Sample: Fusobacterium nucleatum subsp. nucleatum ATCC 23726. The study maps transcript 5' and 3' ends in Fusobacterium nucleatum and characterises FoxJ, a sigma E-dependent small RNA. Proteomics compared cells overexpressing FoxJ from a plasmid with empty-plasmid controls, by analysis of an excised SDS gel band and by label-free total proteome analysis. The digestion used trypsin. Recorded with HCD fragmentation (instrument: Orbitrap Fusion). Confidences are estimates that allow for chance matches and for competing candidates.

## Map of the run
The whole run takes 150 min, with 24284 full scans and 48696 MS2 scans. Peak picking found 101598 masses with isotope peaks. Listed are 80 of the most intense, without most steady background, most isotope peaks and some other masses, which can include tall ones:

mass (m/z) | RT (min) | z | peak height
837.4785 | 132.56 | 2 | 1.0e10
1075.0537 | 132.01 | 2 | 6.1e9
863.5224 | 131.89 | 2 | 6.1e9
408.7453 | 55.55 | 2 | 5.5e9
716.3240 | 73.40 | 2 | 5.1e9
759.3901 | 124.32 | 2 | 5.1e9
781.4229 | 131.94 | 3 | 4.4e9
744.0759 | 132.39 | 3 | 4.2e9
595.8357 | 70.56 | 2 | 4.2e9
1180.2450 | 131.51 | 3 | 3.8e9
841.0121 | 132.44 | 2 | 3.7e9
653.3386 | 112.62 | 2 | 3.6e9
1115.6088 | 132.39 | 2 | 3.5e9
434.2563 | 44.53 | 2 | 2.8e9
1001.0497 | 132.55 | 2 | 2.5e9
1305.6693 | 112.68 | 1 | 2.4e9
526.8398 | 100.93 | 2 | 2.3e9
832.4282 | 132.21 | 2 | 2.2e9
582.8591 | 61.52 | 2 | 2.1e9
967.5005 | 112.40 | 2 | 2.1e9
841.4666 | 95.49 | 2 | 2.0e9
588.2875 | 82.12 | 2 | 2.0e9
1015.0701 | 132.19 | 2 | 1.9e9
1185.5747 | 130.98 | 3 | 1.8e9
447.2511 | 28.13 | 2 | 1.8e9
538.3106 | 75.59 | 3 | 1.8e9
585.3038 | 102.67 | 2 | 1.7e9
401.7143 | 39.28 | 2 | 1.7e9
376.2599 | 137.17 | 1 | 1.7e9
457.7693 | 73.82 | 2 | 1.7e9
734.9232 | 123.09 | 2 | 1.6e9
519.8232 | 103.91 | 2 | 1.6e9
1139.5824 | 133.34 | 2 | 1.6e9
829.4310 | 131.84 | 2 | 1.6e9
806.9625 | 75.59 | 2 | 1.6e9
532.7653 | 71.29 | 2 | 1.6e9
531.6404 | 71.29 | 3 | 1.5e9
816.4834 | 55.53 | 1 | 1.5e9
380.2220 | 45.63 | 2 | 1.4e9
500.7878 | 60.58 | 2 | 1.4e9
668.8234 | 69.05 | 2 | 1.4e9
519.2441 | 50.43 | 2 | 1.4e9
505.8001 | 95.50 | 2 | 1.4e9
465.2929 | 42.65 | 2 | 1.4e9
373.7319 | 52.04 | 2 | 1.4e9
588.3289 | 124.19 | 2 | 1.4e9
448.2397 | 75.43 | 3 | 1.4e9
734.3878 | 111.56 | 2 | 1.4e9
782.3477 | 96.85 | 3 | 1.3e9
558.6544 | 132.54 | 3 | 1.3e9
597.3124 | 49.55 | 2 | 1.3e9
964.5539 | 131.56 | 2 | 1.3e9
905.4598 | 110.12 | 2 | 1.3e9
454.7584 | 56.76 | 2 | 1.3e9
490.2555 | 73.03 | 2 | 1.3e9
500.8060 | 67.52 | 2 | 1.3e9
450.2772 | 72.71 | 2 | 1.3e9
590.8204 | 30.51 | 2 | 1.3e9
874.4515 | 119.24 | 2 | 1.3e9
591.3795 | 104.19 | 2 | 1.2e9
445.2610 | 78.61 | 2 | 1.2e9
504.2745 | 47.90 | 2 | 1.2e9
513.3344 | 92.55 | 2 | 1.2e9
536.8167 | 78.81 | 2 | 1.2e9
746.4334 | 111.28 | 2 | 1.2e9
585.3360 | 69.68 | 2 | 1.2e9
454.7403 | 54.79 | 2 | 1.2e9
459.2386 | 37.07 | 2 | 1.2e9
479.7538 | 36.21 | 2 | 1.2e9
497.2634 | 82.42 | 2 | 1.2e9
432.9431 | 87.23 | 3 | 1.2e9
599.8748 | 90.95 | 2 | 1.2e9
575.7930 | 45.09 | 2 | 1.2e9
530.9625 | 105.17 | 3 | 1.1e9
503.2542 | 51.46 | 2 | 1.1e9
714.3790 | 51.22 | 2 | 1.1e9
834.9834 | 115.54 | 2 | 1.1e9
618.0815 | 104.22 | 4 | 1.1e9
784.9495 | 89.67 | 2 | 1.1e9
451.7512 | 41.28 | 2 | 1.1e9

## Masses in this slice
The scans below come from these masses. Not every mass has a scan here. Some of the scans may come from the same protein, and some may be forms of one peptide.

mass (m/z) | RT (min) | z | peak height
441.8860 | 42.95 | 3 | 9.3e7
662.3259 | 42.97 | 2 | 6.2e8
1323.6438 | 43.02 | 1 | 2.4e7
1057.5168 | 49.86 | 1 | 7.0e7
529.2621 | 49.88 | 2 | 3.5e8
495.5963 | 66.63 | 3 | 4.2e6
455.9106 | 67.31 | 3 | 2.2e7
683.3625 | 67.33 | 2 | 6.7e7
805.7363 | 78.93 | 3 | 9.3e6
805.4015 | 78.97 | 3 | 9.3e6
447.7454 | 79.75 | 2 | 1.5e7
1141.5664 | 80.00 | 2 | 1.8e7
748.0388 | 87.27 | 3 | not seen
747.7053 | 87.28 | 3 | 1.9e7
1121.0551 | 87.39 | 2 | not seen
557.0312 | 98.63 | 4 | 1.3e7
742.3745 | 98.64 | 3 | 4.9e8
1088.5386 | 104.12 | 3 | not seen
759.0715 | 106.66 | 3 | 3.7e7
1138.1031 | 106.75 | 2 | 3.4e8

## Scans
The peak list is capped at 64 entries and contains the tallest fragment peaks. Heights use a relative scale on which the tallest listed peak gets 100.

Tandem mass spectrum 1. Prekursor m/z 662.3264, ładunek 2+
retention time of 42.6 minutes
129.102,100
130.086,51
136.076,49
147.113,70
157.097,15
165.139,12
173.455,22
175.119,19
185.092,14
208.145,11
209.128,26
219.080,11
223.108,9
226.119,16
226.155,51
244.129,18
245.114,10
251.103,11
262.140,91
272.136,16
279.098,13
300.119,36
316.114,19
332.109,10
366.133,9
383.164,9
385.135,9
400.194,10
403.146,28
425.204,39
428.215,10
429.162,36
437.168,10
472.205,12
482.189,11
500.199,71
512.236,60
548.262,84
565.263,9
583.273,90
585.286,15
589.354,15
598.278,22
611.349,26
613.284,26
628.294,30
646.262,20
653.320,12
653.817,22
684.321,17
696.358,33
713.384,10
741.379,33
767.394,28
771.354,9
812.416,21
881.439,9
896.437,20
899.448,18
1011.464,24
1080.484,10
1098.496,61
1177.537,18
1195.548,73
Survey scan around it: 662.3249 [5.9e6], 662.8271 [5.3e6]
Assignment: KPSDEAIASYDK
Certainty: 99%
Protein: D-galactose/methyl-galactoside binding periplasmic protein MglB (mglB, D5RD12)
Peaks accounted for: 129.102 y1-H2O | 130.086 y1-NH3 | 136.076 imm(Y) | 147.113 y1 | 157.097 internal PS-CO | 185.092 internal PS | 208.145 b2-H2O | 209.128 b2-NH3 | 223.108 internal SY-CO | 226.155 b2 | 244.129 y2-H2O | 245.114 y2-NH3 | 251.103 internal SY | 262.140 y2 | 279.098 internal YD | 300.119 internal PSD | 316.114 internal DEA | 332.109 internal SDE | 366.133 internal SYD | 403.146 internal SDEA | 425.204 y3 | 428.215 b4 | 429.162 internal PSDE | 437.168 internal ASYD | 500.199 internal PSDEA | 512.236 y4 | 565.263 y5-H2O | 583.273 y5 | 598.278 y11^2 | 613.284 internal PSDEAI | 628.294 b6 | 653.320 precursor-H2O^2 | 653.817 precursor-NH3^2 | 696.358 y6 | 713.384 a7 | 741.379 b7 | 767.394 y7 | 812.416 b8 | 881.439 b9-H2O | 896.437 y8 | 899.448 b9 | 1011.464 y9 | 1080.484 y10-H2O | 1098.496 y10 | 1177.537 b11 | 1195.548 y11

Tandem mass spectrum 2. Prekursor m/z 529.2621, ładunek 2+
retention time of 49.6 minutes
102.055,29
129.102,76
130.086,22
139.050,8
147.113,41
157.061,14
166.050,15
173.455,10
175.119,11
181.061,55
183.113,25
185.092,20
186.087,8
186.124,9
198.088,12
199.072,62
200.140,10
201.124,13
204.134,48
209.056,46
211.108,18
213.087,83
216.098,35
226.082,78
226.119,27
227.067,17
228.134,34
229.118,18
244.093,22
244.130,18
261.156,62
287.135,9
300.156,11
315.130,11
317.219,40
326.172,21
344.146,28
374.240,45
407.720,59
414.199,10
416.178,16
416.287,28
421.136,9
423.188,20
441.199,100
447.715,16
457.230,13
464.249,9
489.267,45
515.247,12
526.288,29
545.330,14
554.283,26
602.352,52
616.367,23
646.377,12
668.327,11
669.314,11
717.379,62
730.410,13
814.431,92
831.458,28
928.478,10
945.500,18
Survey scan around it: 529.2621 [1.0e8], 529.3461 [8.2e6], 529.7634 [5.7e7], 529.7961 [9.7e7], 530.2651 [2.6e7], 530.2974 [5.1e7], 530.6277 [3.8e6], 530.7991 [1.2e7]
Assignment: ENPDLDLNK
Certainty: 99%
Protein: D-galactose/methyl-galactoside binding periplasmic protein MglB (mglB, D5RD12)
Peaks accounted for: 102.055 a1 | 129.102 y1-H2O | 130.086 y1-NH3 | 147.113 y1 | 216.098 a2 | 226.082 b2-H2O | 227.067 b2-NH3 | 244.093 b2 | 244.130 y2-NH3 | 261.156 y2 | 326.172 internal PDL | 344.146 internal DLD | 374.240 y3 | 407.720 y7^2 | 441.199 internal PDLD | 457.230 internal DLDL | 489.267 y4 | 554.283 internal PDLDL | 602.352 y5 | 668.327 internal PDLDLN | 717.379 y6 | 814.431 y7 | 928.478 y8
Further peaks fit a co-eluting peptide: INTNAEVLGK/2 at m/z 529.80, with 204.134 y2 | 228.134 b2 | 317.219 y3 | 416.287 y4 | 545.330 y5 | 616.367 y6 | 730.410 y7 | 831.458 y8 | 945.500 y9

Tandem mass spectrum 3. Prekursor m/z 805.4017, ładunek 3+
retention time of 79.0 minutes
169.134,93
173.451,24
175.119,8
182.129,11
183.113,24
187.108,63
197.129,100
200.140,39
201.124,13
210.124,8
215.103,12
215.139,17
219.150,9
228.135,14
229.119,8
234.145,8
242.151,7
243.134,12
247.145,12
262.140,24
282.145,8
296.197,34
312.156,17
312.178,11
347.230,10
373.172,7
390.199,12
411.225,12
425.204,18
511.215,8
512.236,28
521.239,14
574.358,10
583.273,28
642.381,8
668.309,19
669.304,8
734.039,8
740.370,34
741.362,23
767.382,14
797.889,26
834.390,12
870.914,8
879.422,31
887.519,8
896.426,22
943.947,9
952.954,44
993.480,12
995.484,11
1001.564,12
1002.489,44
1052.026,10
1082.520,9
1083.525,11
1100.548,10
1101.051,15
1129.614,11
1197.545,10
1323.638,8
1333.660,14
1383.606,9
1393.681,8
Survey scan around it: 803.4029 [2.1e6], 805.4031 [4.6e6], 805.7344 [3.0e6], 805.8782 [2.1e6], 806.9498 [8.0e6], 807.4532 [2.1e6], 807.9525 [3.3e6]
Relative to scan 1, the neutral mass is about 1090.55 Da heavier. The peaks in common include that scan's y2, y3, y4 and y5.
Assignment: DVPVVFYN(deam)RKPSDEAIASYDK
Certainty: 95%
Protein: D-galactose/methyl-galactoside binding periplasmic protein MglB (mglB, D5RD12)
Peaks accounted for: 169.134 internal VP-CO | 187.108 a2 | 197.129 internal VP | 215.103 b2 | 219.150 internal VF-CO | 247.145 internal VF | 262.140 y2 | 296.197 internal VPV | 312.156 b3 | 411.225 b4 | 425.204 y3 | 512.236 y4 | 583.273 y5 | 734.039 y19^3 | 740.370 y13^2 | 797.889 y14^2 | 870.914 y15-NH3^2 | 879.422 y15^2 | 943.947 y16-H2O^2 | 952.954 y16^2 | 993.480 y17-H2O^2 | 1002.489 y17^2 | 1052.026 y18^2 | 1100.548 y19^2 | 1101.051 y19^2 M+1 | 1323.638 y12

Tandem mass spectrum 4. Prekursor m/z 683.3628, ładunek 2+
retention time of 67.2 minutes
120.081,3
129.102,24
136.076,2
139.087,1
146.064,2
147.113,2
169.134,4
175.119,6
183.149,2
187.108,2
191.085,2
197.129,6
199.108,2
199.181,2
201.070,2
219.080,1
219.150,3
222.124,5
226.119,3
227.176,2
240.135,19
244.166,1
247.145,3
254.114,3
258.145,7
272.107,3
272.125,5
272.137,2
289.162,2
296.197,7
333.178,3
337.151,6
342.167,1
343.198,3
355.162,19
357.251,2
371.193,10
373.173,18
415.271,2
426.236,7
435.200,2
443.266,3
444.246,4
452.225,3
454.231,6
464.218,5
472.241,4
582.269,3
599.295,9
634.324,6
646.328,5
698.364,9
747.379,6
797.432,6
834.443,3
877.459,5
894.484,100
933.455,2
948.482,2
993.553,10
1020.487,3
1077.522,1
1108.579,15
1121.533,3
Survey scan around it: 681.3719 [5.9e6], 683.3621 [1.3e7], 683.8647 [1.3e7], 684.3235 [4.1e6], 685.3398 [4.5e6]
Assignment: EKDVPVVFYNR
Certainty: 99%
Protein: D-galactose/methyl-galactoside binding periplasmic protein MglB (mglB, D5RD12)
Peaks accounted for: 120.081 imm(F) | 136.076 imm(Y) | 169.134 internal VP-CO | 175.119 y1 | 197.129 internal VP | 219.150 internal VF-CO | 240.135 b2-H2O | 247.145 internal VF | 258.145 b2 | 272.137 y2-NH3 | 289.162 y2 | 296.197 internal VPV | 343.198 internal KDV | 355.162 b3-H2O | 373.173 b3 | 435.200 y3-NH3 | 443.266 internal PVVF | 444.246 a4 | 452.225 y3 | 454.231 b4-H2O | 472.241 b4 | 582.269 y4-NH3 | 599.295 y4 | 698.364 y5 | 797.432 y6 | 877.459 y7-NH3 | 894.484 y7 | 993.553 y8 | 1108.579 y9
Further peaks fit a co-eluting peptide: MSAENSIGIMGEK/2 at m/z 683.82, with 147.113 y1 | 219.080 b2 | 333.178 y3 | 464.218 y4 | 634.324 y6 | 834.443 y8 | 948.482 y9 | 1077.522 y10

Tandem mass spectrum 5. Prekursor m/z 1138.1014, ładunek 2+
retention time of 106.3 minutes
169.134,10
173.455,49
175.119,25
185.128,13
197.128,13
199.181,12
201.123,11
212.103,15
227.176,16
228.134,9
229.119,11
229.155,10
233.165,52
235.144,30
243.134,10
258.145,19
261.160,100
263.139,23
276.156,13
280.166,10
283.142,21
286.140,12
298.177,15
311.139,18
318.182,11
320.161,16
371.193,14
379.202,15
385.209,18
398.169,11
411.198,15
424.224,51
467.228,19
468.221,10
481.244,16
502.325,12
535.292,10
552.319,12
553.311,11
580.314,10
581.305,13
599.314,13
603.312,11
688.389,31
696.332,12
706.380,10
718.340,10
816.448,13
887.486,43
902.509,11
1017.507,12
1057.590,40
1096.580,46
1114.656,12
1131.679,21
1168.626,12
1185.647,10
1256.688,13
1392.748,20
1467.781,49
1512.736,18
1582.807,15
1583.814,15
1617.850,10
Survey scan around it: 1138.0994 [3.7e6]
Assignment: LFYVGIDPNAQGIAQGELIEK
Certainty: 99%
Protein: D-galactose/methyl-galactoside binding periplasmic protein MglB (mglB, D5RD12)
Peaks accounted for: 233.165 a2 | 258.145 y2-H2O | 261.160 b2 | 276.156 y2 | 283.142 internal PNA | 286.140 internal GID | 320.161 internal YVG | 385.209 internal VGID | 398.169 internal DPNA | 411.198 internal PNAQ | 424.224 b3 | 467.228 internal FYVG | 468.221 internal PNAQG | 502.325 y4 | 552.319 a5 | 580.314 b5 | 581.305 internal PNAQGI | 688.389 y6 | 816.448 y7 | 887.486 y8 | 1057.590 y10 | 1168.626 y11-NH3 | 1185.647 y11 | 1256.688 y12 | 1467.781 y14 | 1582.807 y15 | 1583.814 y15 M+1

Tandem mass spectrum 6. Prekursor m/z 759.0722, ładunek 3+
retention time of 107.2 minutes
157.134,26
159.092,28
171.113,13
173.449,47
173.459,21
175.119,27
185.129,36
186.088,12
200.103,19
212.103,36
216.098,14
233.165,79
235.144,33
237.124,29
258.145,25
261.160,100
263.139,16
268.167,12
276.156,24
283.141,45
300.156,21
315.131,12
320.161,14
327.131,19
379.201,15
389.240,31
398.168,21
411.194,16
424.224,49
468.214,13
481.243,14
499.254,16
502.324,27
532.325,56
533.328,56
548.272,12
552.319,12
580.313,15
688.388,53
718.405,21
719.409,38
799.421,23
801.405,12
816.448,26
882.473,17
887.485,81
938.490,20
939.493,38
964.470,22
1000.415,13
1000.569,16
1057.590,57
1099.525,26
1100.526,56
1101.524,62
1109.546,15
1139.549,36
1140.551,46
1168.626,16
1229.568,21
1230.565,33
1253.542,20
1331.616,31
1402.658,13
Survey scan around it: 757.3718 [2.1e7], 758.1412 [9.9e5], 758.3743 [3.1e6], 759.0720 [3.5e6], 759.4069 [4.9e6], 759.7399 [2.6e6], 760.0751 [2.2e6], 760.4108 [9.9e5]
The same neutral mass as scan 5, at another charge. Shared peaks include that scan's b3, b5, y2, y4, y6, y7, y8 and y10.
Assignment: LFYVGIDPNAQGIAQGELIEK
Certainty: 99%
Protein: D-galactose/methyl-galactoside binding periplasmic protein MglB (mglB, D5RD12)
Peaks accounted for: 233.165 a2 | 258.145 y2-H2O | 261.160 b2 | 276.156 y2 | 283.141 internal PNA | 300.156 internal GEL | 315.131 internal QGE | 320.161 internal YVG | 327.131 internal DPN | 389.240 y3 | 398.168 internal DPNA | 424.224 b3 | 502.324 y4 | 552.319 a5 | 580.313 b5 | 688.388 y6 | 799.421 y7-NH3 | 816.448 y7 | 887.485 y8 | 1000.569 y9 | 1057.590 y10 | 1168.626 y11-NH3

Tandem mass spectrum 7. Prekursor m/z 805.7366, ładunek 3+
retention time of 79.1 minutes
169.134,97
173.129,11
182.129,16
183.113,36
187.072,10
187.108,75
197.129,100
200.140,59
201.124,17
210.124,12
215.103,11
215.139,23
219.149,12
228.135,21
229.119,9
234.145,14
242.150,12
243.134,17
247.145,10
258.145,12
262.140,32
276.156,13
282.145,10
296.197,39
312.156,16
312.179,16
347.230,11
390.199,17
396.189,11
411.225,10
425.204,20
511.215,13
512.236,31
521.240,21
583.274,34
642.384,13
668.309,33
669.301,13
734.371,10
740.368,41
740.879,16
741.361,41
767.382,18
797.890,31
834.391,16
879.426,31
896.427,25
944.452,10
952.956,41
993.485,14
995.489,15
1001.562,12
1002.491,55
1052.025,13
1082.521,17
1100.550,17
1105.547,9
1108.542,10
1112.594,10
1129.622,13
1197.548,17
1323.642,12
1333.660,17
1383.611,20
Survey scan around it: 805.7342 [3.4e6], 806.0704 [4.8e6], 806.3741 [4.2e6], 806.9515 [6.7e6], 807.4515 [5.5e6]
Assignment: DVPVVFYN(deam)RKPSDEAIASYDK picked at isotope +1
Certainty: 90%
Protein: D-galactose/methyl-galactoside binding periplasmic protein MglB (mglB, D5RD12)
Peaks accounted for: 187.108 a2 | 215.103 b2 | 262.140 y2 | 296.197 internal VPV | 312.156 b3 | 411.225 b4 | 425.204 y3 | 512.236 y4 | 583.274 y5 | 797.890 y14^2 | 879.426 y15^2 | 952.956 y16^2 | 993.485 y17-H2O^2 | 1002.491 y17^2 | 1052.025 y18^2 | 1100.550 y19^2 | 1323.642 y12

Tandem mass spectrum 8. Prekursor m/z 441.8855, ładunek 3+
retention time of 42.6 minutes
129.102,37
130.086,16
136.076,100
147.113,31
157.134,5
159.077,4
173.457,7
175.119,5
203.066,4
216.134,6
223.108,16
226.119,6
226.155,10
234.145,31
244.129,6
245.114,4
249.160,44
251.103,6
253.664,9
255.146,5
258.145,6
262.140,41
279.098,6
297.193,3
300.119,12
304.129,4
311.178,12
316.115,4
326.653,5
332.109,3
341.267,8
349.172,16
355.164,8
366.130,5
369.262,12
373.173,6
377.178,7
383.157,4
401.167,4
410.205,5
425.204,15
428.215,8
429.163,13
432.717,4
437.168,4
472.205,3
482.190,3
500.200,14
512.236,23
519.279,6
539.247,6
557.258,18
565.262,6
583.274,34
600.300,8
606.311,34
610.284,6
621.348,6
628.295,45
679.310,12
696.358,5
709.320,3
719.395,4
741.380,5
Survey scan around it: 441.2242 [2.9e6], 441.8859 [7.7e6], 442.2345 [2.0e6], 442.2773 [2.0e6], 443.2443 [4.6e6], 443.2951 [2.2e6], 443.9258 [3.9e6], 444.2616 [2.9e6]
Same neutral mass as scan 1, at another charge and at about the same time. The peaks in common include that scan's b6, b7, y1, y2, y3, y4, y5 and y6.
Assignment: KPSDEAIASYDK
Certainty: 99%
Protein: D-galactose/methyl-galactoside binding periplasmic protein MglB (mglB, D5RD12)
Peaks accounted for: 129.102 y1-H2O | 130.086 y1-NH3 | 136.076 imm(Y) | 147.113 y1 | 159.077 internal AS | 203.066 internal SD | 223.108 internal SY-CO | 226.155 b2 | 244.129 y2-H2O | 245.114 y2-NH3 | 251.103 internal SY | 262.140 y2 | 279.098 internal YD | 300.119 internal PSD | 316.115 internal DEA | 332.109 internal SDE | 366.130 internal SYD | 410.205 b4-H2O | 425.204 y3 | 428.215 b4 | 429.163 internal PSDE | 437.168 internal ASYD | 500.200 internal PSDEA | 512.236 y4 | 539.247 b5-H2O | 557.258 b5 | 565.262 y5-H2O | 583.274 y5 | 600.300 a6 | 610.284 b6-H2O | 628.295 b6 | 696.358 y6 | 741.380 b7

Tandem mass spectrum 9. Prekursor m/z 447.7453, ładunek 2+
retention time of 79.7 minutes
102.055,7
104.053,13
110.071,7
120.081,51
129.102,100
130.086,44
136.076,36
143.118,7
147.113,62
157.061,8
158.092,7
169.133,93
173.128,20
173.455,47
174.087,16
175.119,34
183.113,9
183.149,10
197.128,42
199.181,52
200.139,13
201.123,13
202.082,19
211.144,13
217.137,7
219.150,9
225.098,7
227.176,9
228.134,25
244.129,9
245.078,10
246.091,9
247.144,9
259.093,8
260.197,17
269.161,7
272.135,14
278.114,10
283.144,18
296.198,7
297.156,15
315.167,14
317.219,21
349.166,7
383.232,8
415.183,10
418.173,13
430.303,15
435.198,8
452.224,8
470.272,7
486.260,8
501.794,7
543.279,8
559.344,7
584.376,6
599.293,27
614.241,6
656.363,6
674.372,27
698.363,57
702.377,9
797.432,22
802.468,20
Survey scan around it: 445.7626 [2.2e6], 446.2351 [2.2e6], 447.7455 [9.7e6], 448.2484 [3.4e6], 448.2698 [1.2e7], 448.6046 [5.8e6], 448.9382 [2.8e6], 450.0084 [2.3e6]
Against scan 4, the neutral mass is about 471.24 Da lighter. Shared peaks include that scan's y1, y3, y4, y5 and y6.
Assignment: PVVFYNR
Certainty: 98%
Protein: D-galactose/methyl-galactoside binding periplasmic protein MglB (mglB, D5RD12)
Peaks accounted for: 120.081 imm(F) | 136.076 imm(Y) | 158.092 y1-NH3 | 169.133 a2 | 175.119 y1 | 197.128 b2 | 272.135 y2-NH3 | 296.198 b3 | 435.198 y3-NH3 | 452.224 y3 | 599.293 y4 | 698.363 y5 | 797.432 y6

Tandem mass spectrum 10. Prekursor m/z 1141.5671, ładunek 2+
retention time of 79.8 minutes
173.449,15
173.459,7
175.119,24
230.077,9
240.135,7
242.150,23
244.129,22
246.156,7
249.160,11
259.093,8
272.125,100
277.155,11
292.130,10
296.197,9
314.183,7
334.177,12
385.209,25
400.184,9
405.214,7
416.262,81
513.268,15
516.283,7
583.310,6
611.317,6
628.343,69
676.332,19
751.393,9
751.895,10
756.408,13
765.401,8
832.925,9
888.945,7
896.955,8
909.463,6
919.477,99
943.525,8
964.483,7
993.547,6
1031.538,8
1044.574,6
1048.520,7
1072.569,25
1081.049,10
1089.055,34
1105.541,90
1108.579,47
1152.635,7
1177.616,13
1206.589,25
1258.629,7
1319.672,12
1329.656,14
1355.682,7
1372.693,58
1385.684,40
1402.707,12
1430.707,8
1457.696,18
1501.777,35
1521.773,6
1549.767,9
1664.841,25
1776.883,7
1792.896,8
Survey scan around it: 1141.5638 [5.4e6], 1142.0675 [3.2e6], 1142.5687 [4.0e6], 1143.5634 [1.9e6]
Assignment: unidentified

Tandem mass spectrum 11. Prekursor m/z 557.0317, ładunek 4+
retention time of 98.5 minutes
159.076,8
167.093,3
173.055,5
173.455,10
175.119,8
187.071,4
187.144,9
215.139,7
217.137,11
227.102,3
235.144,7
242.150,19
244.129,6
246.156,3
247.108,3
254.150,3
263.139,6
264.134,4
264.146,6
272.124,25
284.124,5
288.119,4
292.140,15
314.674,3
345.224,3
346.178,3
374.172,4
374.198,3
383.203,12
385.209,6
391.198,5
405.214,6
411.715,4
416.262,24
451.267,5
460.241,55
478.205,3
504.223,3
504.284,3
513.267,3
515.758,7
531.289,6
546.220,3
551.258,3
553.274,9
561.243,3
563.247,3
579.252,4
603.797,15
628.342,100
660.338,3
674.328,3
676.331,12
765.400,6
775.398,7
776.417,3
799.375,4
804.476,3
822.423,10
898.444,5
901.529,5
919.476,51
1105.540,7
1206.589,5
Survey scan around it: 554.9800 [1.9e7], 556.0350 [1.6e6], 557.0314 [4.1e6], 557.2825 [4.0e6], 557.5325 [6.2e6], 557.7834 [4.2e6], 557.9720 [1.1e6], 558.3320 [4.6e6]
Assignment: DGVIQYVMLTGEPGHPDAVAR
Certainty: 99%
Protein: D-galactose/methyl-galactoside binding periplasmic protein MglB (mglB, D5RD12)
Peaks accounted for: 159.076 internal TG | 173.055 b2 | 175.119 y1 | 187.071 internal GE | 187.144 internal LT-CO | 215.139 internal LT | 227.102 internal EP | 235.144 internal YV-CO | 242.150 internal IQ | 244.129 a3 | 246.156 y2 | 263.139 internal YV | 272.124 b3 | 284.124 internal GEP | 288.119 internal TGE | 292.140 internal PGH | 314.674 y6^2 | 345.224 y3 | 346.178 internal MLT | 374.198 y7-H2O^2 | 383.203 y7^2 | 385.209 b4 | 391.198 internal QYV | 405.214 internal IQY | 411.715 y8^2 | 416.262 y4 | 460.241 y9^2 | 504.223 internal PGHPD | 504.284 internal VIQY | 513.267 b5 | 515.758 y10-H2O^2 | 531.289 y5 | 553.274 y11^2 | 603.797 y12^2 | 628.342 y6 | 660.338 y13^2 | 676.331 b6 | 765.400 y7 | 775.398 b7 | 822.423 y8 | 919.476 y9 | 1105.540 y11 | 1206.589 y12

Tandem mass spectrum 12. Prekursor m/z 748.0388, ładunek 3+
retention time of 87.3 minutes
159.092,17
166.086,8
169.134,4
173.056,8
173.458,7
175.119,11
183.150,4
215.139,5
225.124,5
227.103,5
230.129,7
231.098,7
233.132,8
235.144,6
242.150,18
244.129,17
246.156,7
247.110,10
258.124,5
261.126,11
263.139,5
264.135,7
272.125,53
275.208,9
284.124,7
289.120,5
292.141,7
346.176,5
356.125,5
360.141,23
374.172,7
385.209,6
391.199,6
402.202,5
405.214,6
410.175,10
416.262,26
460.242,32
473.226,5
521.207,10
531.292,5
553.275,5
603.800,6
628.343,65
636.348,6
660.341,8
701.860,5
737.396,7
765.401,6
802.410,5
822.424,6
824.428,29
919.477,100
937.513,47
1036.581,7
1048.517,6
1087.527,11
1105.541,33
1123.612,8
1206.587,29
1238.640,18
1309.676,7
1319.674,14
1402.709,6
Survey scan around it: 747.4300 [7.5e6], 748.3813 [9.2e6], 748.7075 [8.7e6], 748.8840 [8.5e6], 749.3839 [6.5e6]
Assignment: DGVIQYVM(ox)LTGEPGHPDAVAR picked at isotope +1
Certainty: 99%
Protein: D-galactose/methyl-galactoside binding periplasmic protein MglB (mglB, D5RD12)
Peaks accounted for: 173.056 b2 | 175.119 y1 | 215.139 internal LT | 227.103 internal EP | 233.132 internal M(ox)L-CO | 235.144 internal YV-CO | 242.150 internal IQ | 244.129 a3 | 246.156 y2 | 247.110 internal VM(ox) | 261.126 internal M(ox)L | 263.139 internal YV | 272.125 b3 | 284.124 internal GEP | 292.141 internal PGH | 385.209 b4 | 391.199 internal QYV | 405.214 internal IQY | 410.175 internal YVM(ox) | 416.262 y4 | 460.242 y9^2 | 531.292 y5 | 553.275 y11^2 | 603.800 y12^2 | 628.343 y6 | 660.341 y13^2 | 765.401 y7 | 822.424 y8 | 919.477 y9 | 1048.517 y10 | 1087.527 y11-H2O | 1105.541 y11 | 1206.587 y12 | 1319.674 y13 | 1402.709 y14-CH4SO

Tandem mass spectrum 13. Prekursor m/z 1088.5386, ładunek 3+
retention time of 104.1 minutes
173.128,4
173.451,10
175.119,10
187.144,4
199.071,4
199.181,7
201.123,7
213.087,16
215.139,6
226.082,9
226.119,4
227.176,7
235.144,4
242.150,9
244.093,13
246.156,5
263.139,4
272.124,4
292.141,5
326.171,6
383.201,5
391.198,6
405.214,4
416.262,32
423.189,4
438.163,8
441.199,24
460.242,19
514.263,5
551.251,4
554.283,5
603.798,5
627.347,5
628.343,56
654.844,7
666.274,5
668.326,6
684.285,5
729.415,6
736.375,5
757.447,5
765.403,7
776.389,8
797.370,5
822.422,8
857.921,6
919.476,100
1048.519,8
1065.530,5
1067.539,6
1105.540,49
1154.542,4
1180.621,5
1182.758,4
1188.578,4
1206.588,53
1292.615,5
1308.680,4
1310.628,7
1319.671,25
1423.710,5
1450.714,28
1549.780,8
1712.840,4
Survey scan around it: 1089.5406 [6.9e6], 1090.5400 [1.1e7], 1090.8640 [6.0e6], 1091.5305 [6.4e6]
Relative to scan 11, this peptide measures about 1038.50 Da heavier. The peaks in common include scan 11's y7, y7^2, y8, y9, y9^2, y11, y12 and y12^2. Moved by the same mass: that scan's b3 to 1310.628 (b12 here), b4 to 1423.710 (b13 here).
Assignment: ENPDLDLNKDGVIQYVMLTGEPGHPDAVAR
Certainty: 99%
Protein: D-galactose/methyl-galactoside binding periplasmic protein MglB (mglB, D5RD12)
Peaks accounted for: 175.119 y1 | 187.144 internal LT-CO | 213.087 internal PD | 215.139 internal LT | 226.082 b2-H2O | 235.144 internal YV-CO | 242.150 internal IQ | 244.093 b2 | 246.156 y2 | 263.139 internal YV | 272.124 internal DGV | 292.141 internal PGH | 326.171 internal PDL | 383.201 y7^2 | 391.198 internal QYV | 405.214 internal IQY | 416.262 y4 | 438.163 b4-H2O | 441.199 internal PDLD | 460.242 y9^2 | 514.263 y5-NH3 | 551.251 b5-H2O | 554.283 internal PDLDL | 603.798 y12^2 | 628.343 y6 | 666.274 b6-H2O | 668.326 internal PDLDLN | 684.285 b6 | 765.403 y7 | 776.389 b14^2 | 797.370 b7 | 822.422 y8 | 857.921 b15^2 | 919.476 y9 | 1048.519 y10 | 1105.540 y11 | 1154.542 b10 | 1188.578 y12-H2O | 1206.588 y12 | 1292.615 b12-H2O | 1310.628 b12 | 1319.671 y13 | 1423.710 b13 | 1450.714 y14 | 1549.780 y15 | 1712.840 y16

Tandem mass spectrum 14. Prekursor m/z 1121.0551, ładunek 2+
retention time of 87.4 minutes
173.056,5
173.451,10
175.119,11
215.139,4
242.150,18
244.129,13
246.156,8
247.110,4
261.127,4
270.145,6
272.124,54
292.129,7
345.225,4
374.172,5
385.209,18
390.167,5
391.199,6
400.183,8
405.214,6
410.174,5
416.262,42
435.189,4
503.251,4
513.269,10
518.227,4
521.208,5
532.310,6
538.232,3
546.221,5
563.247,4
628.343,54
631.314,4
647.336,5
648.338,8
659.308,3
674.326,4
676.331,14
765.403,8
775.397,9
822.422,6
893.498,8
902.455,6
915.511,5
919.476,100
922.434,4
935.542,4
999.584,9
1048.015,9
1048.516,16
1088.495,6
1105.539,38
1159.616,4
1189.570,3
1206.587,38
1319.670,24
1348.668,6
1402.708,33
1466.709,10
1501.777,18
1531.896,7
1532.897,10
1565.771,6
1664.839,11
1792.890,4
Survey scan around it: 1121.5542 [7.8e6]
Compared with scan 11, the neutral mass is about 16.00 Da heavier. Shared peaks include scan 11's y3, y4, y6, y7, y8, y9, y11 and y12.
Assignment: DGVIQYVM(ox)LTGEPGHPDAVAR
Certainty: 99%
Protein: D-galactose/methyl-galactoside binding periplasmic protein MglB (mglB, D5RD12)
Peaks accounted for: 173.056 b2 | 175.119 y1 | 215.139 internal LT | 242.150 internal IQ | 244.129 a3 | 246.156 y2 | 247.110 internal VM(ox) | 261.127 internal M(ox)L | 272.124 b3 | 292.129 internal QY | 345.225 y3 | 385.209 b4 | 391.199 internal QYV | 405.214 internal IQY | 410.174 internal YVM(ox) | 416.262 y4 | 513.269 b5 | 538.232 internal QYVM(ox) | 628.343 y6 | 648.338 a6 | 659.308 b6-NH3 | 676.331 b6 | 765.403 y7 | 775.397 b7 | 822.422 y8 | 902.455 y9-NH3 | 919.476 y9 | 922.434 b8 | 1048.516 y10 | 1105.539 y11 | 1189.570 y12-NH3 | 1206.587 y12 | 1319.670 y13 | 1402.708 y14-CH4SO | 1466.709 y14 | 1501.777 y15-CH4SO | 1565.771 y15 | 1664.839 y16-CH4SO | 1792.890 y17-CH4SO

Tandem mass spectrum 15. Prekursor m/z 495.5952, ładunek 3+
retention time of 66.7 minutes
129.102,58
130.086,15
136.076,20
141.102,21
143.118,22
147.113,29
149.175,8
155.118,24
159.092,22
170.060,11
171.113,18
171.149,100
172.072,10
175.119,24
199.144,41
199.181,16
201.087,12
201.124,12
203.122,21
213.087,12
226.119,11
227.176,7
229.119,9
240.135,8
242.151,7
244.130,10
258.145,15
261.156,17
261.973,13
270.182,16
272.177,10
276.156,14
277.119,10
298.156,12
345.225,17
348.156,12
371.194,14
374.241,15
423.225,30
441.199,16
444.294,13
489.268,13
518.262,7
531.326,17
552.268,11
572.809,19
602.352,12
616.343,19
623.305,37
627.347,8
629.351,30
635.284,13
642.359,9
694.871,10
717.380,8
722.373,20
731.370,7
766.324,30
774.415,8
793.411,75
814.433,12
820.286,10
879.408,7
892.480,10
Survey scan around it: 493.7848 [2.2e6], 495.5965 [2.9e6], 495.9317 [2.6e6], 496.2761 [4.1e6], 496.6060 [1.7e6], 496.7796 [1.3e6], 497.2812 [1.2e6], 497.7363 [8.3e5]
Against scan 2, this peptide measures about 427.25 Da heavier. Shared peaks include that scan's y1, y2, y3, y4, y5, y6 and y7.
Assignment: LWKENPDLDLNK
Certainty: 90%
Protein: D-galactose/methyl-galactoside binding periplasmic protein MglB (mglB, D5RD12)
Peaks accounted for: 129.102 y1-H2O | 130.086 y1-NH3 | 147.113 y1 | 159.092 imm(W) | 244.130 y2-NH3 | 261.156 y2 | 272.177 a2 | 374.241 y3 | 489.268 y4 | 602.352 y5 | 717.380 y6 | 814.433 y7
Further peaks fit a co-eluting peptide: VVAVAEFEK/2 at m/z 496.28, with 199.144 b2 | 270.182 b3 | 276.156 y2 | 423.225 y3 | 552.268 y4 | 623.305 y5 | 722.373 y6 | 793.411 y7 | 892.480 y8

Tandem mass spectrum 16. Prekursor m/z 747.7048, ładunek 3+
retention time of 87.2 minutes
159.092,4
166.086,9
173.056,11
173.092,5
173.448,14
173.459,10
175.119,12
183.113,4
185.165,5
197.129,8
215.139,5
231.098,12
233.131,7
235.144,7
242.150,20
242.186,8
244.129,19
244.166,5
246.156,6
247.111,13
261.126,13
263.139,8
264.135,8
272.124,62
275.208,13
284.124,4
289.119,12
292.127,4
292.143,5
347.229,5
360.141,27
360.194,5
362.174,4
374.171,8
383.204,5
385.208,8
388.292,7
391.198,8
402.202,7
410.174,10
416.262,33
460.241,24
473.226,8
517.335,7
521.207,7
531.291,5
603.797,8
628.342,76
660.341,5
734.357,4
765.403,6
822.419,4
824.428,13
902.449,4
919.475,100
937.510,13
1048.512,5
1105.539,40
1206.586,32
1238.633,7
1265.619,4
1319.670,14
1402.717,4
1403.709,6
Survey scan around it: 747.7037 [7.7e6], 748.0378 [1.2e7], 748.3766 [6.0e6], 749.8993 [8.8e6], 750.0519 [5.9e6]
Same neutral mass as scan 14, at another charge and at about the same time. Recurring here: scan 14's y6, y7, y8, y9, y10, y11, y12 and y13.
Assignment: DGVIQYVM(ox)LTGEPGHPDAVAR
Certainty: 99%
Protein: D-galactose/methyl-galactoside binding periplasmic protein MglB (mglB, D5RD12)
Peaks accounted for: 173.056 b2 | 175.119 y1 | 197.129 internal LT-H2O | 215.139 internal LT | 233.131 internal M(ox)L-CO | 235.144 internal YV-CO | 242.150 internal IQ | 244.129 a3 | 246.156 y2 | 247.111 internal VM(ox) | 261.126 internal M(ox)L | 263.139 internal YV | 264.135 internal QY-CO | 272.124 b3 | 284.124 internal GEP | 292.127 internal QY | 292.143 internal PGH | 360.194 internal VM(ox)L | 362.174 internal M(ox)LT | 383.204 y7^2 | 385.208 b4 | 391.198 internal QYV | 410.174 internal YVM(ox) | 416.262 y4 | 460.241 y9^2 | 531.291 y5 | 603.797 y12^2 | 628.342 y6 | 660.341 y13^2 | 765.403 y7 | 822.419 y8 | 902.449 y9-NH3 | 919.475 y9 | 1048.512 y10 | 1105.539 y11 | 1206.586 y12 | 1319.670 y13 | 1402.717 y14-CH4SO | 1403.709 y14-CH4SO M+1

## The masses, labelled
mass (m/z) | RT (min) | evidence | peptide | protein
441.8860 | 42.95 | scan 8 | KPSDEAIASYDK | mglB
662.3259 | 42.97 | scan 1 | KPSDEAIASYDK | mglB
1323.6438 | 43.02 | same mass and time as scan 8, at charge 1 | KPSDEAIASYDK | mglB
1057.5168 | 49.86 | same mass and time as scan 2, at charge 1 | ENPDLDLNK | mglB
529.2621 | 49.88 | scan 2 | ENPDLDLNK | mglB
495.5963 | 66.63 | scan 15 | LWKENPDLDLNK | mglB
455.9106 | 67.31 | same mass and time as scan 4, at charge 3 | EKDVPVVFYNR | mglB
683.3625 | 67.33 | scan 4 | EKDVPVVFYNR | mglB
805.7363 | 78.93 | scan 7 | DVPVVFYN(deam)RKPSDEAIASYDK picked at isotope +1 | mglB
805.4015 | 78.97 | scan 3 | DVPVVFYN(deam)RKPSDEAIASYDK | mglB
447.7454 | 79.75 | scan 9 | PVVFYNR | mglB
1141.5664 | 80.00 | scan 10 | no label | -
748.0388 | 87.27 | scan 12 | DGVIQYVM(ox)LTGEPGHPDAVAR picked at isotope +1 | mglB
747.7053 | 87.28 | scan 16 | DGVIQYVM(ox)LTGEPGHPDAVAR | mglB
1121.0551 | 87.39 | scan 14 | DGVIQYVM(ox)LTGEPGHPDAVAR | mglB
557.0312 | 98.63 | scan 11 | DGVIQYVMLTGEPGHPDAVAR | mglB
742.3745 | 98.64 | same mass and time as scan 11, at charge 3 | DGVIQYVMLTGEPGHPDAVAR | mglB
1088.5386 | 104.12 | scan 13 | ENPDLDLNKDGVIQYVMLTGEPGHPDAVAR | mglB
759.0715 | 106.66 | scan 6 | LFYVGIDPNAQGIAQGELIEK | mglB
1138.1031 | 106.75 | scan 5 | LFYVGIDPNAQGIAQGELIEK | mglB

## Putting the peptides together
- Scans 1, 2, 3, 4, 5, 6, 7, 8, 9, 11, 12, 13, 14, 15 and 16: 9 peptides of D-galactose/methyl-galactoside binding periplasmic protein MglB (mglB, D5RD12). These scans cover residues 117-193 of its 341 residues.